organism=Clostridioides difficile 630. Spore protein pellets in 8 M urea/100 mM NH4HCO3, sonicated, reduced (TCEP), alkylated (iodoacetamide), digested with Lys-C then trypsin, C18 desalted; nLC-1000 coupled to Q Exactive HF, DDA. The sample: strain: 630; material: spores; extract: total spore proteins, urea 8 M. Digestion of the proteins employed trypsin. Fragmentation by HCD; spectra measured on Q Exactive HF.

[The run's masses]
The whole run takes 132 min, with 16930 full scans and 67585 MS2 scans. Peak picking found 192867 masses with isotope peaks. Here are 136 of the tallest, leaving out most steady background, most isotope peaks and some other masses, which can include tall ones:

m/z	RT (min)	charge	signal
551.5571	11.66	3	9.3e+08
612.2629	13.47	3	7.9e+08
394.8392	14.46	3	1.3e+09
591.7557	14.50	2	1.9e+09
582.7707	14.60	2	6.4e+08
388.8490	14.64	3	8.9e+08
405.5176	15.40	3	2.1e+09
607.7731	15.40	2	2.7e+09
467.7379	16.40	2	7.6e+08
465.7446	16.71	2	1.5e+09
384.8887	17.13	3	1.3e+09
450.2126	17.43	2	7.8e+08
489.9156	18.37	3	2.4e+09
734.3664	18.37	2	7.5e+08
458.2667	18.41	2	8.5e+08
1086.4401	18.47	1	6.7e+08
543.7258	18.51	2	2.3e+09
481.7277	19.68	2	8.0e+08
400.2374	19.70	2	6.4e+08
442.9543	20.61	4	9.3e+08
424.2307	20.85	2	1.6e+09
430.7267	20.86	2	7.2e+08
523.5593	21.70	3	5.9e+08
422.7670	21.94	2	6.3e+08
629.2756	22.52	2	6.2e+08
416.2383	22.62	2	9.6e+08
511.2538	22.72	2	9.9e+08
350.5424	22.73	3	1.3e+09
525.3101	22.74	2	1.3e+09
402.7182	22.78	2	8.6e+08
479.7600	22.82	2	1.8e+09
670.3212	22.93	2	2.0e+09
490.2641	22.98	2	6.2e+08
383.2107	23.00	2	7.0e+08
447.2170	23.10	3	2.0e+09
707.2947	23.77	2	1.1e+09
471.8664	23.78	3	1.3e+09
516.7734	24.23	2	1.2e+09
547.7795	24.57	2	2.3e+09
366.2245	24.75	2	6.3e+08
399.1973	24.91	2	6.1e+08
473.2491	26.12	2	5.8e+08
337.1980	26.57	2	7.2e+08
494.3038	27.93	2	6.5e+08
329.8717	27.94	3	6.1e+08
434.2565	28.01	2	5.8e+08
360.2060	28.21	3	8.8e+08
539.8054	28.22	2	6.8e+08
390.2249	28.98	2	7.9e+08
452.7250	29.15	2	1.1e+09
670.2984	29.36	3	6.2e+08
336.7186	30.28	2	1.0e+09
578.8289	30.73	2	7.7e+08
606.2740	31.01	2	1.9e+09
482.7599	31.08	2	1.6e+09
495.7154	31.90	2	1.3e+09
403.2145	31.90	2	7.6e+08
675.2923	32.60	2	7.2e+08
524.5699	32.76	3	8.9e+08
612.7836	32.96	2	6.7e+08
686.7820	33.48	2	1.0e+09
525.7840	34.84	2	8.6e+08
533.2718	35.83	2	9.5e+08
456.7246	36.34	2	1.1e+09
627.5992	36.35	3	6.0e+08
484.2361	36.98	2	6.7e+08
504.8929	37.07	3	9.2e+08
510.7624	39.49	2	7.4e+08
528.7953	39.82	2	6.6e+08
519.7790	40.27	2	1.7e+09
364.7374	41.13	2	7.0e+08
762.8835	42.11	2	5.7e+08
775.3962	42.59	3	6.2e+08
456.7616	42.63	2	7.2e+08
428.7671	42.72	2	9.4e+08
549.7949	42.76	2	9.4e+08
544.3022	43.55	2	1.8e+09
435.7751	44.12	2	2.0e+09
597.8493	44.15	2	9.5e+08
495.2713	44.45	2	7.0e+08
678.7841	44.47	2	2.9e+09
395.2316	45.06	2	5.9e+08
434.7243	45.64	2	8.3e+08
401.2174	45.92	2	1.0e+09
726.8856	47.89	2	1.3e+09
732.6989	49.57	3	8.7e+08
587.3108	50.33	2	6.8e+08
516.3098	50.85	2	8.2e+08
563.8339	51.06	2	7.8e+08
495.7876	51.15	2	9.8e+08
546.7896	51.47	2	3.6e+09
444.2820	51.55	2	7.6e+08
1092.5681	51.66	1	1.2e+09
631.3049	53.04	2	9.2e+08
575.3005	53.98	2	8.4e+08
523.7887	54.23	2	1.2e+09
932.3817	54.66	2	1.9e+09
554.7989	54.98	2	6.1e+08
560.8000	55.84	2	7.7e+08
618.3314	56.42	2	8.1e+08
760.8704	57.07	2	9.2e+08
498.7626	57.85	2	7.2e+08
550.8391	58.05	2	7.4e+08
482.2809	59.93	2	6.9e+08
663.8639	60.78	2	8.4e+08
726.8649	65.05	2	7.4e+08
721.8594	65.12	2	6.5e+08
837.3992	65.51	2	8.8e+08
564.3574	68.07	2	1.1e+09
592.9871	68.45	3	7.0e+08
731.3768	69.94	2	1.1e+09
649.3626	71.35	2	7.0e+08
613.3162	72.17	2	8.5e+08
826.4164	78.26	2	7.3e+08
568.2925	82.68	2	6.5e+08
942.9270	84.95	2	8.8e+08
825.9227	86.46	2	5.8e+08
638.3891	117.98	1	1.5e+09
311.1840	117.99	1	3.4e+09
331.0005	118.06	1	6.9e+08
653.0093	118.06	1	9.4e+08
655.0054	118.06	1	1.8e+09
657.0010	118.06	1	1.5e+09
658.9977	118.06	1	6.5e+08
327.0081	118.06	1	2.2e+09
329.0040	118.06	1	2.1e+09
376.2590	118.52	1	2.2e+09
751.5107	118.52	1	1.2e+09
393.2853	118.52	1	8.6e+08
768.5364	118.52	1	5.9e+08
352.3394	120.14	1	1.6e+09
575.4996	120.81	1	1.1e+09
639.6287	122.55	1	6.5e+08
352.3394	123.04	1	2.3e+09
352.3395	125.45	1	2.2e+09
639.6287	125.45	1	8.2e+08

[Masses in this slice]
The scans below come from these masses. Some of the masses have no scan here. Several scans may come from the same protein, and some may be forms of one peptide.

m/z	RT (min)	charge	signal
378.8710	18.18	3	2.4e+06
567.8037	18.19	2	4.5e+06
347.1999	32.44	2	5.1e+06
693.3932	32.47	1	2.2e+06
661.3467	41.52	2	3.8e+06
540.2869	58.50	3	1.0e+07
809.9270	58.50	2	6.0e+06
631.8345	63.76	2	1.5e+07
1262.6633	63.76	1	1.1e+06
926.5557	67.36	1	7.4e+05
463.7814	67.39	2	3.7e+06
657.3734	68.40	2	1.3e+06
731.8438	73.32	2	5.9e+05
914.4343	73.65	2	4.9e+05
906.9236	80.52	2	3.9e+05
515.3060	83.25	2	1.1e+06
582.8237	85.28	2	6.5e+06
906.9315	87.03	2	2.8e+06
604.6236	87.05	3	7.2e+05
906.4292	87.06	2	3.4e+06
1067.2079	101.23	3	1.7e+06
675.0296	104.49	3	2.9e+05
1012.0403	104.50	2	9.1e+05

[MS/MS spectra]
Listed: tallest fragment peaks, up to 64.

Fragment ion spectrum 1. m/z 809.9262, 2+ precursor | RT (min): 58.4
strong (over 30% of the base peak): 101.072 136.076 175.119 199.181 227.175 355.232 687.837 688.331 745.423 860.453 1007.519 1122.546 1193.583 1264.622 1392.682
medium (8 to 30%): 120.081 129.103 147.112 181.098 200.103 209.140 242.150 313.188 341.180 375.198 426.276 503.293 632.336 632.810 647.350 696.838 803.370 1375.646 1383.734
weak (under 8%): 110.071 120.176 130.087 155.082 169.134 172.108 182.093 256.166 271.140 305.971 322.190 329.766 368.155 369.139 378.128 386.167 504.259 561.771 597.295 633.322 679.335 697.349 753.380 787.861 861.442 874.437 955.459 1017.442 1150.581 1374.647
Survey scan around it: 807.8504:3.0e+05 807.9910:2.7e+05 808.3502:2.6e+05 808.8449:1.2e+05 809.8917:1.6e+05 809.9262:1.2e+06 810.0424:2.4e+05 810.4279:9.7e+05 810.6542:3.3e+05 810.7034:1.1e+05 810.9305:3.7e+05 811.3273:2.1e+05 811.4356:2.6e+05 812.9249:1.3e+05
Peptide call: LIQAADFDIEKAER
Match confidence: 0.99
Source protein: ATP-dependent Clp protease ATP-binding subunit ClpX (clpX, Q180E8)
Peaks accounted for:
175.119  y1+
375.198  y3+
503.293  y4+
632.336  y5+
745.423  y6+
860.453  y7+
1007.519  y8+
504.259  y8++
1122.546  y9+
561.771  y9++
1193.583  y10+
597.295  y10++
1264.622  y11+
632.810  y11++
1392.682  y12+
696.838  y12++
753.380  y13++
227.175  b2+
355.232  b3+
426.276  b4+
874.437  b8+
1374.647  y12-H2O+
1375.646  y12-NH3+
687.837  y12-H2O++
688.331  y12-NH3++
199.181  a2+
172.108  internal-QA-CO
200.103  internal-QA
242.150  internal-IQ
271.140  internal-QAA
313.188  internal-IQA
378.128  internal-DFD
386.167  internal-QAAD
101.072  immonium Q
120.081  immonium F

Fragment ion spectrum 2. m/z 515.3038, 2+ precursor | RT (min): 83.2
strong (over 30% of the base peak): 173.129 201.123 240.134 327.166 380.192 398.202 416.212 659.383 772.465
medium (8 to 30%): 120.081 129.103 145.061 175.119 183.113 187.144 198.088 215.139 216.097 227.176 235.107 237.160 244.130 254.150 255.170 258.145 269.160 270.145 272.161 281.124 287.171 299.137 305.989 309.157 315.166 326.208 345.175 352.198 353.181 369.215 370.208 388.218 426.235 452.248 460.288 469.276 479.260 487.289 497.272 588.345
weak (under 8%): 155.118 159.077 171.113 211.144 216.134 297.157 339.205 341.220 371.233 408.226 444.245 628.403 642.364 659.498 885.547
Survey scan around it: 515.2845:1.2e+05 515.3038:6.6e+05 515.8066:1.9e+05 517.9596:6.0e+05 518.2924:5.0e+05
Peptide call: (carb)-TLLAQTLAR
Match confidence: 0.85
Source protein: ATP-dependent Clp protease ATP-binding subunit ClpX (clpX, Q180E8)
Peaks accounted for:
175.119  y1+
460.288  y4+
588.345  y5+
659.383  y6+
772.465  y7+
885.547  y8+
145.061  b1+
258.145  b2+
371.233  b3+
642.364  y6-NH3+
240.134  b2-H2O+

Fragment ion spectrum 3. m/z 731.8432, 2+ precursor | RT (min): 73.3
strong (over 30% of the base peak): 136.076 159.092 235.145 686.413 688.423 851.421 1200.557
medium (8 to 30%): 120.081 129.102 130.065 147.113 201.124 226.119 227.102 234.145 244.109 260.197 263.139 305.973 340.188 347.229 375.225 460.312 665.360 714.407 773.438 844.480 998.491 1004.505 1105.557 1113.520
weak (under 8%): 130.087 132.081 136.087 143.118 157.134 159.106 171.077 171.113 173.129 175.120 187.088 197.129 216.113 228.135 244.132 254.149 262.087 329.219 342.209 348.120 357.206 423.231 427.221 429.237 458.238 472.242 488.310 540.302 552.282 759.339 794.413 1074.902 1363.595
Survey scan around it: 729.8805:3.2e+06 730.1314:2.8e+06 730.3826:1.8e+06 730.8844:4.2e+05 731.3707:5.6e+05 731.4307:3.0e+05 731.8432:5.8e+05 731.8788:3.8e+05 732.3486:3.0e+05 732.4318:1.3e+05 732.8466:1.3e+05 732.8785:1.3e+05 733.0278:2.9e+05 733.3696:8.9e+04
Peptide call: VYSDFGELEFTR
Match confidence: 0.99
Source protein: Lipoprotein (CD630_26890, Q183C3)
Peaks accounted for:
175.120  y1+
423.231  y3+
552.282  y4+
665.360  y5+
794.413  y6+
851.421  y7+
998.491  y8+
1113.520  y9+
1200.557  y10+
1363.595  y11+
263.139  b2+
235.145  a2+
120.081  immonium F
136.076  immonium Y

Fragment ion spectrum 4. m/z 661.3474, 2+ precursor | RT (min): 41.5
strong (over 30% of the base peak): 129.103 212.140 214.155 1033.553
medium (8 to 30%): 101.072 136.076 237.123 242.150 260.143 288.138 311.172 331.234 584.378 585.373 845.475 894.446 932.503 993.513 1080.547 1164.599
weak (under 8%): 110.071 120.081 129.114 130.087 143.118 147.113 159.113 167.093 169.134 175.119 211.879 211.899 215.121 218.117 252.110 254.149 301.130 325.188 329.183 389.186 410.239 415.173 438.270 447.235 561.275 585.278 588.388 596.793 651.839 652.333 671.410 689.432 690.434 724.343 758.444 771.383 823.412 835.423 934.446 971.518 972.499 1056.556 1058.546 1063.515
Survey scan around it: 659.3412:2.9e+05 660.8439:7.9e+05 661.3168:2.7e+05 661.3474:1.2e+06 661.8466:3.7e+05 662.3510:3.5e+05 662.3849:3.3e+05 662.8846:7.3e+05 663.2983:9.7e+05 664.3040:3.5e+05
Peptide call: (cam)-ALSVAVYNHYK
Match confidence: 0.65
Source protein: ATP-dependent Clp protease ATP-binding subunit ClpX (clpX, Q180E8), if the peptide is right
Peaks accounted for:
147.113  y1+
447.235  y3+
561.275  y4+
724.343  y5+
823.412  y6+
894.446  y7+
993.513  y8+
1080.547  y9+
242.150  b2+
329.183  b3+
129.103  y1-H2O+
130.087  y1-NH3+
1063.515  y9-NH3+
311.172  b3-H2O+
410.239  b4-H2O+
101.072  a1+
214.155  a2+
415.173  internal-YNH
110.071  immonium H
136.076  immonium Y

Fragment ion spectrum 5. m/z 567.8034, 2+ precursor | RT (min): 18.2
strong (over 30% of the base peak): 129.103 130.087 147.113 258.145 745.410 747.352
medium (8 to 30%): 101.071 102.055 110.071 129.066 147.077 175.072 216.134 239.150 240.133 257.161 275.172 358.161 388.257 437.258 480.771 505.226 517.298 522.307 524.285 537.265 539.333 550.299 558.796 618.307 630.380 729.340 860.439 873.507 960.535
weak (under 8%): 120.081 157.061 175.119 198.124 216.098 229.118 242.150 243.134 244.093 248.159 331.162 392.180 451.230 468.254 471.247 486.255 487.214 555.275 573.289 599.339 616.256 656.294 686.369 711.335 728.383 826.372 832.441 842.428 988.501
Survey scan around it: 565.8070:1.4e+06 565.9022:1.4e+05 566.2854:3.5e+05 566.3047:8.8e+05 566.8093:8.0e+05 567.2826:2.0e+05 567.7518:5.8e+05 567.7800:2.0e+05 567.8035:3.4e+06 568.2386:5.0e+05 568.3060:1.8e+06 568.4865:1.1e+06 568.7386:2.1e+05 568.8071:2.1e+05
Peptide call: SSSKDIEIQK
Match confidence: 0.99
Source protein: ATP-dependent Clp protease ATP-binding subunit ClpX (clpX, Q180E8)
Peaks accounted for:
147.113  y1+
275.172  y2+
388.257  y3+
517.298  y4+
630.380  y5+
745.410  y6+
873.507  y7+
437.258  y7++
960.535  y8+
480.771  y8++
524.285  y9++
175.072  b2+
505.226  b5+
618.307  b6+
747.352  b7+
860.439  b8+
988.501  b9+
129.103  y1-H2O+
130.087  y1-NH3+
257.161  y2-H2O+
258.145  y2-NH3+
728.383  y6-NH3+
157.061  b2-H2O+
244.093  b3-H2O+
487.214  b5-H2O+
729.340  b7-H2O+
842.428  b8-H2O+
147.077  a2+
832.441  a8+
558.796  precursor-H2O++
198.124  internal-SK-H2O
216.134  internal-SK
229.118  internal-DI
242.150  internal-IQ
243.134  internal-IE
331.162  internal-SKD
358.161  internal-DIE
471.247  internal-DIEI
486.255  internal-KDIE
101.071  immonium Q
102.055  immonium E

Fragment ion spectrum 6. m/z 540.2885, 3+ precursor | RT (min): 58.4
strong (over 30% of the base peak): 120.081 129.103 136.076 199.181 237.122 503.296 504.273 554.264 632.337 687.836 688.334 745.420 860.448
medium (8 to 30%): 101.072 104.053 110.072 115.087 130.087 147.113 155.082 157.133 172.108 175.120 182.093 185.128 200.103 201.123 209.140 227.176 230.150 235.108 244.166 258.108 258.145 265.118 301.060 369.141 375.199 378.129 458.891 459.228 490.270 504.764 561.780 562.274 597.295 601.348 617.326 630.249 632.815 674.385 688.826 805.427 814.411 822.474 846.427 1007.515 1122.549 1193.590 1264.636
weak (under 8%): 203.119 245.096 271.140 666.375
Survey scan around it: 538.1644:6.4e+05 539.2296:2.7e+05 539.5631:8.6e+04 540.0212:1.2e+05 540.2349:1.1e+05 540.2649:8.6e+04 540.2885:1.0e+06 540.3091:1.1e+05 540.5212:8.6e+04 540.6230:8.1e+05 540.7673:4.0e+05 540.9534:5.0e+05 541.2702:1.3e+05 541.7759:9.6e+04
Same neutral mass as scan 1, at another charge and at about the same time. Shared peaks include scan 1's y7+, y8+, y9+, y9++, y10+, y10++, y11+ and y11++.
Peptide call: LIQAADFDIEKAER
Match confidence: 0.99
Source protein: ATP-dependent Clp protease ATP-binding subunit ClpX (clpX, Q180E8)
Peaks accounted for:
175.120  y1+
375.199  y3+
503.296  y4+
632.337  y5+
745.420  y6+
860.448  y7+
1007.515  y8+
1122.549  y9+
561.780  y9++
1193.590  y10+
597.295  y10++
1264.636  y11+
632.815  y11++
227.176  b2+
687.836  y12-H2O++
688.334  y12-NH3++
199.181  a2+
172.108  internal-QA-CO
200.103  internal-QA
230.150  internal-EK-CO
258.108  internal-AAD
258.145  internal-EK
271.140  internal-QAA
378.129  internal-DFD
101.072  immonium Q
120.081  immonium F

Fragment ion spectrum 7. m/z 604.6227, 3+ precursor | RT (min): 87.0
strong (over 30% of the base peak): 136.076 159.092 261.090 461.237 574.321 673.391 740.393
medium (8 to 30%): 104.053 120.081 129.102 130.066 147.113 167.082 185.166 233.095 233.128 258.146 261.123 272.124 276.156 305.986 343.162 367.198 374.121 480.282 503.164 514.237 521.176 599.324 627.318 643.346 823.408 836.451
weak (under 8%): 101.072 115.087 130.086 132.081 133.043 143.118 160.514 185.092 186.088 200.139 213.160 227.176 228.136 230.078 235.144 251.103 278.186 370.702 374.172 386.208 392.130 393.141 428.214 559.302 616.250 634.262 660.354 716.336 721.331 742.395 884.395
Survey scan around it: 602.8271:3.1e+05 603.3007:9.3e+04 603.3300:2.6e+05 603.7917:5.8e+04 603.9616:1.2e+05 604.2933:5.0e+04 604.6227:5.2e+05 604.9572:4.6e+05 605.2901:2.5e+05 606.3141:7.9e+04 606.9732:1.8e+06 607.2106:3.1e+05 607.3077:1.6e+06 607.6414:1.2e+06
Peptide call: EMMEILNDYVIGQEK
Match confidence: 0.99
Source protein: ATP-dependent Clp protease ATP-binding subunit ClpX (clpX, Q180E8)
Peaks accounted for:
147.113  y1+
276.156  y2+
461.237  y4+
574.321  y5+
673.391  y6+
836.451  y7+
261.090  b2+
392.130  b3+
521.176  b4+
634.262  b5+
129.102  y1-H2O+
130.086  y1-NH3+
258.146  y2-H2O+
130.066  y2-NH3++
386.208  y3-H2O+
374.121  b3-H2O+
503.164  b4-H2O+
616.250  b5-H2O+
233.095  a2+
185.166  internal-VI-CO
186.088  internal-GQ
200.139  internal-LN-CO
213.160  internal-VI
227.176  internal-IL
228.136  internal-LN
230.078  internal-ND
343.162  internal-LND
374.172  internal-MEI
393.141  internal-NDY
428.214  internal-IGQE
101.072  immonium Q
104.053  immonium M
136.076  immonium Y

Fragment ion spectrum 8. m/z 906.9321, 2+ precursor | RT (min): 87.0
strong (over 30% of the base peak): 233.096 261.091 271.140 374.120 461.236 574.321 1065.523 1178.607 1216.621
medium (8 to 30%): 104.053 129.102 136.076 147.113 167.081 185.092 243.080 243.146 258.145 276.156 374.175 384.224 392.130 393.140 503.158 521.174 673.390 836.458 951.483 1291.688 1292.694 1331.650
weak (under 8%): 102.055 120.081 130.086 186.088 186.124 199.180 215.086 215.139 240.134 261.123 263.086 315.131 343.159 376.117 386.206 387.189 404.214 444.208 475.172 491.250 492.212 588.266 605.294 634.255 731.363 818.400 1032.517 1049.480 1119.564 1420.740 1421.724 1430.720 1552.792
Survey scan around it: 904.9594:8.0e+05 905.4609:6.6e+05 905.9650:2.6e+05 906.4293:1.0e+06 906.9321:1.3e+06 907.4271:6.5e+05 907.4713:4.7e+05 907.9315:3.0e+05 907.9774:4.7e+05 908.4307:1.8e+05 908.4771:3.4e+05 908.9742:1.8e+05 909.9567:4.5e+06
Peptide call: EMMEILNDYVIGQEK selected as M+1
Match confidence: 0.99
Source protein: ATP-dependent Clp protease ATP-binding subunit ClpX (clpX, Q180E8)
Peaks accounted for:
147.113  y1+
276.156  y2+
404.214  y3+
461.236  y4+
574.321  y5+
673.390  y6+
836.458  y7+
951.483  y8+
1065.523  y9+
1178.607  y10+
1291.688  y11+
1420.740  y12+
261.091  b2+
392.130  b3+
521.174  b4+
634.255  b5+
129.102  y1-H2O+
130.086  y1-NH3+
258.145  y2-H2O+
386.206  y3-H2O+
387.189  y3-NH3+
444.208  y4-NH3+
243.080  b2-H2O+
374.120  b3-H2O+
503.158  b4-H2O+
102.055  a1+
233.096  a2+
186.088  internal-GQ
263.086  internal-MM
315.131  internal-GQE
343.159  internal-LND
374.175  internal-MEI
393.140  internal-NDY
491.250  internal-DYVI
492.212  internal-NDYV
104.053  immonium M
136.076  immonium Y
1292.694  y11+ isotope

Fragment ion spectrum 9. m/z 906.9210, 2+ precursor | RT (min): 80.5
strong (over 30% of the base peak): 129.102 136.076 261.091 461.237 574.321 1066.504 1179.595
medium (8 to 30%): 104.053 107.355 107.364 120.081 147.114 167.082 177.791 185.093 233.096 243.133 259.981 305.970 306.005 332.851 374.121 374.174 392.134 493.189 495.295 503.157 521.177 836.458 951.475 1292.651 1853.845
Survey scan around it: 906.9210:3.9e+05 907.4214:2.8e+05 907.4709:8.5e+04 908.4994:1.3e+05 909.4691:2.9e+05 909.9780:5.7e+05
Compared with scan 7, the neutral mass is about 0.98 Da heavier. Recurring here: scan 7's b2+, b3+, b4+, y1+, y4+, y5+ and y7+.
Peptide call: EMMEILN(deam)DYVIGQEK
Match confidence: 0.99
Source protein: ATP-dependent Clp protease ATP-binding subunit ClpX (clpX, Q180E8)
Peaks accounted for:
147.114  y1+
461.237  y4+
574.321  y5+
836.458  y7+
951.475  y8+
1066.504  y9+
1179.595  y10+
261.091  b2+
392.134  b3+
521.177  b4+
129.102  y1-H2O+
374.121  b3-H2O+
503.157  b4-H2O+
233.096  a2+
243.133  internal-EI
374.174  internal-MEI
104.053  immonium M
136.076  immonium Y

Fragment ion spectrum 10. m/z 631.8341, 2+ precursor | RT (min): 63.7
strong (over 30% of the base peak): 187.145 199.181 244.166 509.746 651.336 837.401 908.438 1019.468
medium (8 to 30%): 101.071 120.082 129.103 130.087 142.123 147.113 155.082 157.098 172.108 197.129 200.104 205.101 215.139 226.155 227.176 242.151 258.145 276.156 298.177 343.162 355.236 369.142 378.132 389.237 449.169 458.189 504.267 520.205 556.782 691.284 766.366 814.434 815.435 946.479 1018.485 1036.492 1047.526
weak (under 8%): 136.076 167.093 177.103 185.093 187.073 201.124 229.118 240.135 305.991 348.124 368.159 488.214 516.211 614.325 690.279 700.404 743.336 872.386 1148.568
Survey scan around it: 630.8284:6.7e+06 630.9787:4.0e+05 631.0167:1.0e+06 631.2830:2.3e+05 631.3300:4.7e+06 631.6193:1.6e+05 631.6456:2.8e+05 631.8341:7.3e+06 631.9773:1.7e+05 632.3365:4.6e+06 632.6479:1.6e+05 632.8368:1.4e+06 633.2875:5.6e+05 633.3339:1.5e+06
Compared with scan 1, the neutral mass is about 356.18 Da lighter. Shared peaks include that scan's b2+ and b3+. Shifted by that mass: scan 1's y4+ to 147.113 (y1+ here), y5+ to 276.156 (y2+ here), y6+ to 389.237 (y3+ here), y7+ to 504.267 (y4+ here), y8+ to 651.336 (y5+ here).
Peptide call: LIQAADFDIEK
Match confidence: 0.99
Source protein: ATP-dependent Clp protease ATP-binding subunit ClpX (clpX, Q180E8)
Peaks accounted for:
147.113  y1+
276.156  y2+
389.237  y3+
504.267  y4+
651.336  y5+
766.366  y6+
837.401  y7+
908.438  y8+
1036.492  y9+
227.176  b2+
355.236  b3+
129.103  y1-H2O+
130.087  y1-NH3+
258.145  y2-H2O+
1018.485  y9-H2O+
1019.468  y9-NH3+
509.746  y9-H2O++
199.181  a2+
172.108  internal-QA-CO
187.073  internal-AD
200.104  internal-QA
201.124  internal-DI-CO
229.118  internal-DI
242.151  internal-IQ
378.132  internal-DFD
449.169  internal-ADFD
101.071  immonium Q
120.082  immonium F

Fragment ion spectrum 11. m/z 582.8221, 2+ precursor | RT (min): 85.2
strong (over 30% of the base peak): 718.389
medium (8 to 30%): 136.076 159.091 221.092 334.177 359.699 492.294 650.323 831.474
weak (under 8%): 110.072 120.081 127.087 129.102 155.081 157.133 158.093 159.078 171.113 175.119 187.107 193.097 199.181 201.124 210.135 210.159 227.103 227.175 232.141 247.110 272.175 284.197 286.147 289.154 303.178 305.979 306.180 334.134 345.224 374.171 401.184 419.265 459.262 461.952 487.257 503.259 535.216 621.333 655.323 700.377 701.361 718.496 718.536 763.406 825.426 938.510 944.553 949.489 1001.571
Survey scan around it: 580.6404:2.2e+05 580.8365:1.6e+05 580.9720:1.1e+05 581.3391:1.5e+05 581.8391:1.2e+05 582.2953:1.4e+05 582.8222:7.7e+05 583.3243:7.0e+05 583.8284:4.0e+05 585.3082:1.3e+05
Peptide call: YGIIPEFIGR
Match confidence: 0.99
Source protein: ATP-dependent Clp protease ATP-binding subunit ClpX (clpX, Q180E8)
Peaks accounted for:
175.119  y1+
232.141  y2+
345.224  y3+
492.294  y4+
621.333  y5+
718.389  y6+
359.699  y6++
831.474  y7+
944.553  y8+
1001.571  y9+
221.092  b2+
334.177  b3+
158.093  y1-NH3+
700.377  y6-H2O+
701.361  y6-NH3+
193.097  a2+
306.180  a3+
171.113  internal-GI
199.181  internal-II-CO
227.103  internal-PE
227.175  internal-II
284.197  internal-GII
374.171  internal-PEF
487.257  internal-IPEF
120.081  immonium F
136.076  immonium Y

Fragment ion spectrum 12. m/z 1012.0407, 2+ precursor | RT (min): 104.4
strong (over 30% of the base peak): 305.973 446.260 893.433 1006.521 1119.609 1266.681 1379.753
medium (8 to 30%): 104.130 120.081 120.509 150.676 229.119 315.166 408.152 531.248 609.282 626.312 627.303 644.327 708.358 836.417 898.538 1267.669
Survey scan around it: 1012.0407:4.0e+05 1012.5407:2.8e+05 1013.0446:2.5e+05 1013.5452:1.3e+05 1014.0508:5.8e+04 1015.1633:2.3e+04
Peptide call: IDTTNVLFILGGAFDGLEK
Match confidence: 0.99
Source protein: ATP-dependent Clp protease ATP-binding subunit ClpX (clpX, Q180E8)
Peaks accounted for:
446.260  y4+
708.358  y6+
836.417  y8+
893.433  y9+
1006.521  y10+
1119.609  y11+
1266.681  y12+
1379.753  y13+
229.119  b2+
644.327  b6+
626.312  b6-H2O+
627.303  b6-NH3+
315.166  internal-TNV
120.081  immonium F

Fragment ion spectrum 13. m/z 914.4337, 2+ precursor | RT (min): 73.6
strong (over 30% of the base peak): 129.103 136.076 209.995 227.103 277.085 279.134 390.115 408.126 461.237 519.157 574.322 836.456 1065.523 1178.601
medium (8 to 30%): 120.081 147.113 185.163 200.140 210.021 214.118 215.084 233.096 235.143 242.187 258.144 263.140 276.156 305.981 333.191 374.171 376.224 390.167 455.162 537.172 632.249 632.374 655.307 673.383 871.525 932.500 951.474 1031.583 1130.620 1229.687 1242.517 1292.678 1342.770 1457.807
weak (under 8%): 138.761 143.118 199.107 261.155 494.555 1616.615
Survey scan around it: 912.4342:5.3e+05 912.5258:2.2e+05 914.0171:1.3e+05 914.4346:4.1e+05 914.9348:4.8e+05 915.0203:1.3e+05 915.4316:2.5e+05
Relative to scan 7, this peptide measures about 16.01 Da heavier. The peaks in common include scan 7's y1+, y2+, y4+, y5+, y6+ and y7+. Shifted by that mass: scan 7's b4+ to 537.172.
Peptide call: EM(ox)MEILNDYVIGQEK
Match confidence: 0.75
Alternatives: EMM(ox)EILNDYVIGQEK [0.15]
Same sequence; the site is what is uncertain.
Source protein: ATP-dependent Clp protease ATP-binding subunit ClpX (clpX, Q180E8)
Peaks accounted for under the best match:
147.113  y1+
276.156  y2+
461.237  y4+
574.322  y5+
673.383  y6+
836.456  y7+
951.474  y8+
1065.523  y9+
1178.601  y10+
277.085  b2+
408.126  b3+
537.172  b4+
129.103  y1-H2O+
258.144  y2-H2O+
390.115  b3-H2O+
519.157  b4-H2O+
632.249  b5-H2O+
235.143  internal-YV-CO
263.140  internal-YV
376.224  internal-YVI
136.076  immonium Y

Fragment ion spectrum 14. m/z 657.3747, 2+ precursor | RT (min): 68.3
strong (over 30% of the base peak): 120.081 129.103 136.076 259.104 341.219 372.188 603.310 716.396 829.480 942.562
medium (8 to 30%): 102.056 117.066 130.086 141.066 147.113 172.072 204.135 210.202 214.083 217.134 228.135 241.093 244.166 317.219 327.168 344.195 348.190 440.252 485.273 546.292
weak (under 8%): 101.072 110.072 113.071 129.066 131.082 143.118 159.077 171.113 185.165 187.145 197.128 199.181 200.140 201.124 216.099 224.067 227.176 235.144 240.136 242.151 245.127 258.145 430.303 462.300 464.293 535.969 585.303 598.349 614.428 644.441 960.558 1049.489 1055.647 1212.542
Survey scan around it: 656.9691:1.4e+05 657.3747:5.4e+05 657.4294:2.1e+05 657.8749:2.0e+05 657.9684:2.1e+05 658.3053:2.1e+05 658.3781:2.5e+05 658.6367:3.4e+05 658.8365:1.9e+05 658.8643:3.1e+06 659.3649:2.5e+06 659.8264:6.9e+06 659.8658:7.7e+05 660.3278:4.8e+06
Peptide call: (cam)-SNILLLGPTGSGK
Match confidence: 0.75
Source protein: ATP-dependent Clp protease ATP-binding subunit ClpX (clpX, Q180E8), if the peptide is right
Peaks accounted for:
147.113  y1+
204.135  y2+
348.190  y4+
546.292  y6+
603.310  y7+
716.396  y8+
829.480  y9+
942.562  y10+
1055.647  y11+
259.104  b2+
372.188  b3+
485.273  b4+
129.103  y1-H2O+
130.086  y1-NH3+
585.303  y7-H2O+
241.093  b2-H2O+
117.066  a1+
344.195  a3+
131.082  internal-TG-CO
141.066  internal-TG-H2O
143.118  internal-LG-CO
159.077  internal-TG
171.113  internal-LG
199.181  internal-IL-CO
200.140  internal-NI-CO
227.176  internal-IL
228.135  internal-NI
341.219  internal-NIL

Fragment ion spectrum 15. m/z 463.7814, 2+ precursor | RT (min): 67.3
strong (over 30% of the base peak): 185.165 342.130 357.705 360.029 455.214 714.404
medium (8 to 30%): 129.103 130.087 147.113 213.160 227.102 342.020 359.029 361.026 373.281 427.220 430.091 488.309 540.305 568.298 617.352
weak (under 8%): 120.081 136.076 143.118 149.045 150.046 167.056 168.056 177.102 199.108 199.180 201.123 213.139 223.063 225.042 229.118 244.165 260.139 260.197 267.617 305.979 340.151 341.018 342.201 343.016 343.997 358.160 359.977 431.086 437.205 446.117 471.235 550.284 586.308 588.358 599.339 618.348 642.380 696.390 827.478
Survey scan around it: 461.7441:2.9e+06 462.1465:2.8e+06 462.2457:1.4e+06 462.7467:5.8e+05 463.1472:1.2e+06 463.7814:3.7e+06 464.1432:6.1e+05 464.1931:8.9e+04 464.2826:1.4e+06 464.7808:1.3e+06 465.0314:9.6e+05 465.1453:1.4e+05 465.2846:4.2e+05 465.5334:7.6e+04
Peptide call: VLPEDLLK
Match confidence: 0.99
Source protein: ATP-dependent Clp protease ATP-binding subunit ClpX (clpX, Q180E8)
Peaks accounted for:
147.113  y1+
260.197  y2+
373.281  y3+
488.309  y4+
617.352  y5+
714.404  y6+
357.705  y6++
213.160  b2+
129.103  y1-H2O+
130.087  y1-NH3+
599.339  y5-H2O+
696.390  y6-H2O+
185.165  a2+
199.108  internal-PE-CO
201.123  internal-DL-CO
227.102  internal-PE
229.118  internal-DL
340.151  internal-EDL-H2O
342.130  internal-PED
342.201  internal-DLL
358.160  internal-EDL
455.214  internal-LPED
568.298  internal-PEDLL

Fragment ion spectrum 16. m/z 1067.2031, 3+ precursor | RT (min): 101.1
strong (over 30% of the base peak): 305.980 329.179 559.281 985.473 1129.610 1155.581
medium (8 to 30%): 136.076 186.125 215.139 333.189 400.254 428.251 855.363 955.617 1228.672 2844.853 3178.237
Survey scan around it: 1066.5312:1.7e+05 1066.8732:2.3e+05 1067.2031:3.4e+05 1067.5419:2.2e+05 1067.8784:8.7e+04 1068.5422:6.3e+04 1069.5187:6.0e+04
Peptide call: TLNVPFAM(ox)ADATSLTEAGYVGEDVENILLK selected as M+2
Match confidence: 0.60
Source protein: ATP-dependent Clp protease ATP-binding subunit ClpX (clpX, Q180E8), if the peptide is right
Peaks accounted for:
1129.610  y10+
1228.672  y11+
215.139  b2+
329.179  b3+
428.251  b4+
400.254  a4+
136.076  immonium Y

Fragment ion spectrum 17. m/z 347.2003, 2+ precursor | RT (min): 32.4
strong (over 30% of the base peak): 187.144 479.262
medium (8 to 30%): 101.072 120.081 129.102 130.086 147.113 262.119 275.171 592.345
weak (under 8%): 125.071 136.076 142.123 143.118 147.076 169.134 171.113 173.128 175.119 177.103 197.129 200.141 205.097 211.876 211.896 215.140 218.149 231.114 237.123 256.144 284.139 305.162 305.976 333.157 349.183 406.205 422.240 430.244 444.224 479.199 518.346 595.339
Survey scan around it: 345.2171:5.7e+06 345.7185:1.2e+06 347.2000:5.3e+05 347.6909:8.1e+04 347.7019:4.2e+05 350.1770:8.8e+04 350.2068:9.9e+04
Peptide call: TLGFGAK
Match confidence: 0.99
Source protein: ATP-dependent Clp protease ATP-binding subunit ClpX (clpX, Q180E8)
Peaks accounted for:
147.113  y1+
218.149  y2+
275.171  y3+
422.240  y4+
479.262  y5+
592.345  y6+
215.140  b2+
129.102  y1-H2O+
130.086  y1-NH3+
200.141  y2-H2O+
197.129  b2-H2O+
187.144  a2+
143.118  internal-LG-CO
171.113  internal-LG
177.103  internal-GF-CO
205.097  internal-GF
262.119  internal-GFG
333.157  internal-GFGA
120.081  immonium F

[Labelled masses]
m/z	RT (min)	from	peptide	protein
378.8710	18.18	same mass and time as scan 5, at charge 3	SSSKDIEIQK	clpX
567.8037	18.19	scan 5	SSSKDIEIQK	clpX
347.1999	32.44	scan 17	TLGFGAK	clpX
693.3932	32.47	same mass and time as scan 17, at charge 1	TLGFGAK	clpX
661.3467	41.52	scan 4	(cam)-ALSVAVYNHYK (uncertain)	clpX, if the peptide is right
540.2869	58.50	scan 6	LIQAADFDIEKAER	clpX
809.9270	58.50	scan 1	LIQAADFDIEKAER	clpX
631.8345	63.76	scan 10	LIQAADFDIEK	clpX
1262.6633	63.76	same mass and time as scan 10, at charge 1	LIQAADFDIEK	clpX
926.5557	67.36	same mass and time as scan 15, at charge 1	VLPEDLLK	clpX
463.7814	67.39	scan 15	VLPEDLLK	clpX
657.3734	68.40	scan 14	(cam)-SNILLLGPTGSGK (uncertain)	clpX, if the peptide is right
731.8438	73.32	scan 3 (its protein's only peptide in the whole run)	VYSDFGELEFTR	Lipoprotein (Q183C3) (rests on one peptide)
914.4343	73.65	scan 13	EM(ox)MEILNDYVIGQEK (site uncertain)	clpX
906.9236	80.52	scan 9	EMMEILN(deam)DYVIGQEK	clpX
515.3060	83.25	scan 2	(carb)-TLLAQTLAR	clpX
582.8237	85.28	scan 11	YGIIPEFIGR	clpX
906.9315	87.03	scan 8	EMMEILNDYVIGQEK selected as M+1	clpX
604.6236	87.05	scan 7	EMMEILNDYVIGQEK	clpX
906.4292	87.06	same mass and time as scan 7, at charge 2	EMMEILNDYVIGQEK	clpX
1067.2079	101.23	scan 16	TLNVPFAM(ox)ADATSLTEAGYVGEDVENILLK selected as M+2 (uncertain)	clpX, if the peptide is right
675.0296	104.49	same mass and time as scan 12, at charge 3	IDTTNVLFILGGAFDGLEK	clpX
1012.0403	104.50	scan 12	IDTTNVLFILGGAFDGLEK	clpX

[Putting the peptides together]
- Scans 1, 2, 5, 6, 7, 8, 9, 10, 11, 12, 13, 15 and 17: 9 peptides of ATP-dependent Clp protease ATP-binding subunit ClpX (clpX, Q180E8). These scans cover residues 65-79, 100-109, 123-131, 162-175, 235-253, 263-269 and 285-302 of its 416 residues. Scans 4, 14 and 16 may belong here too.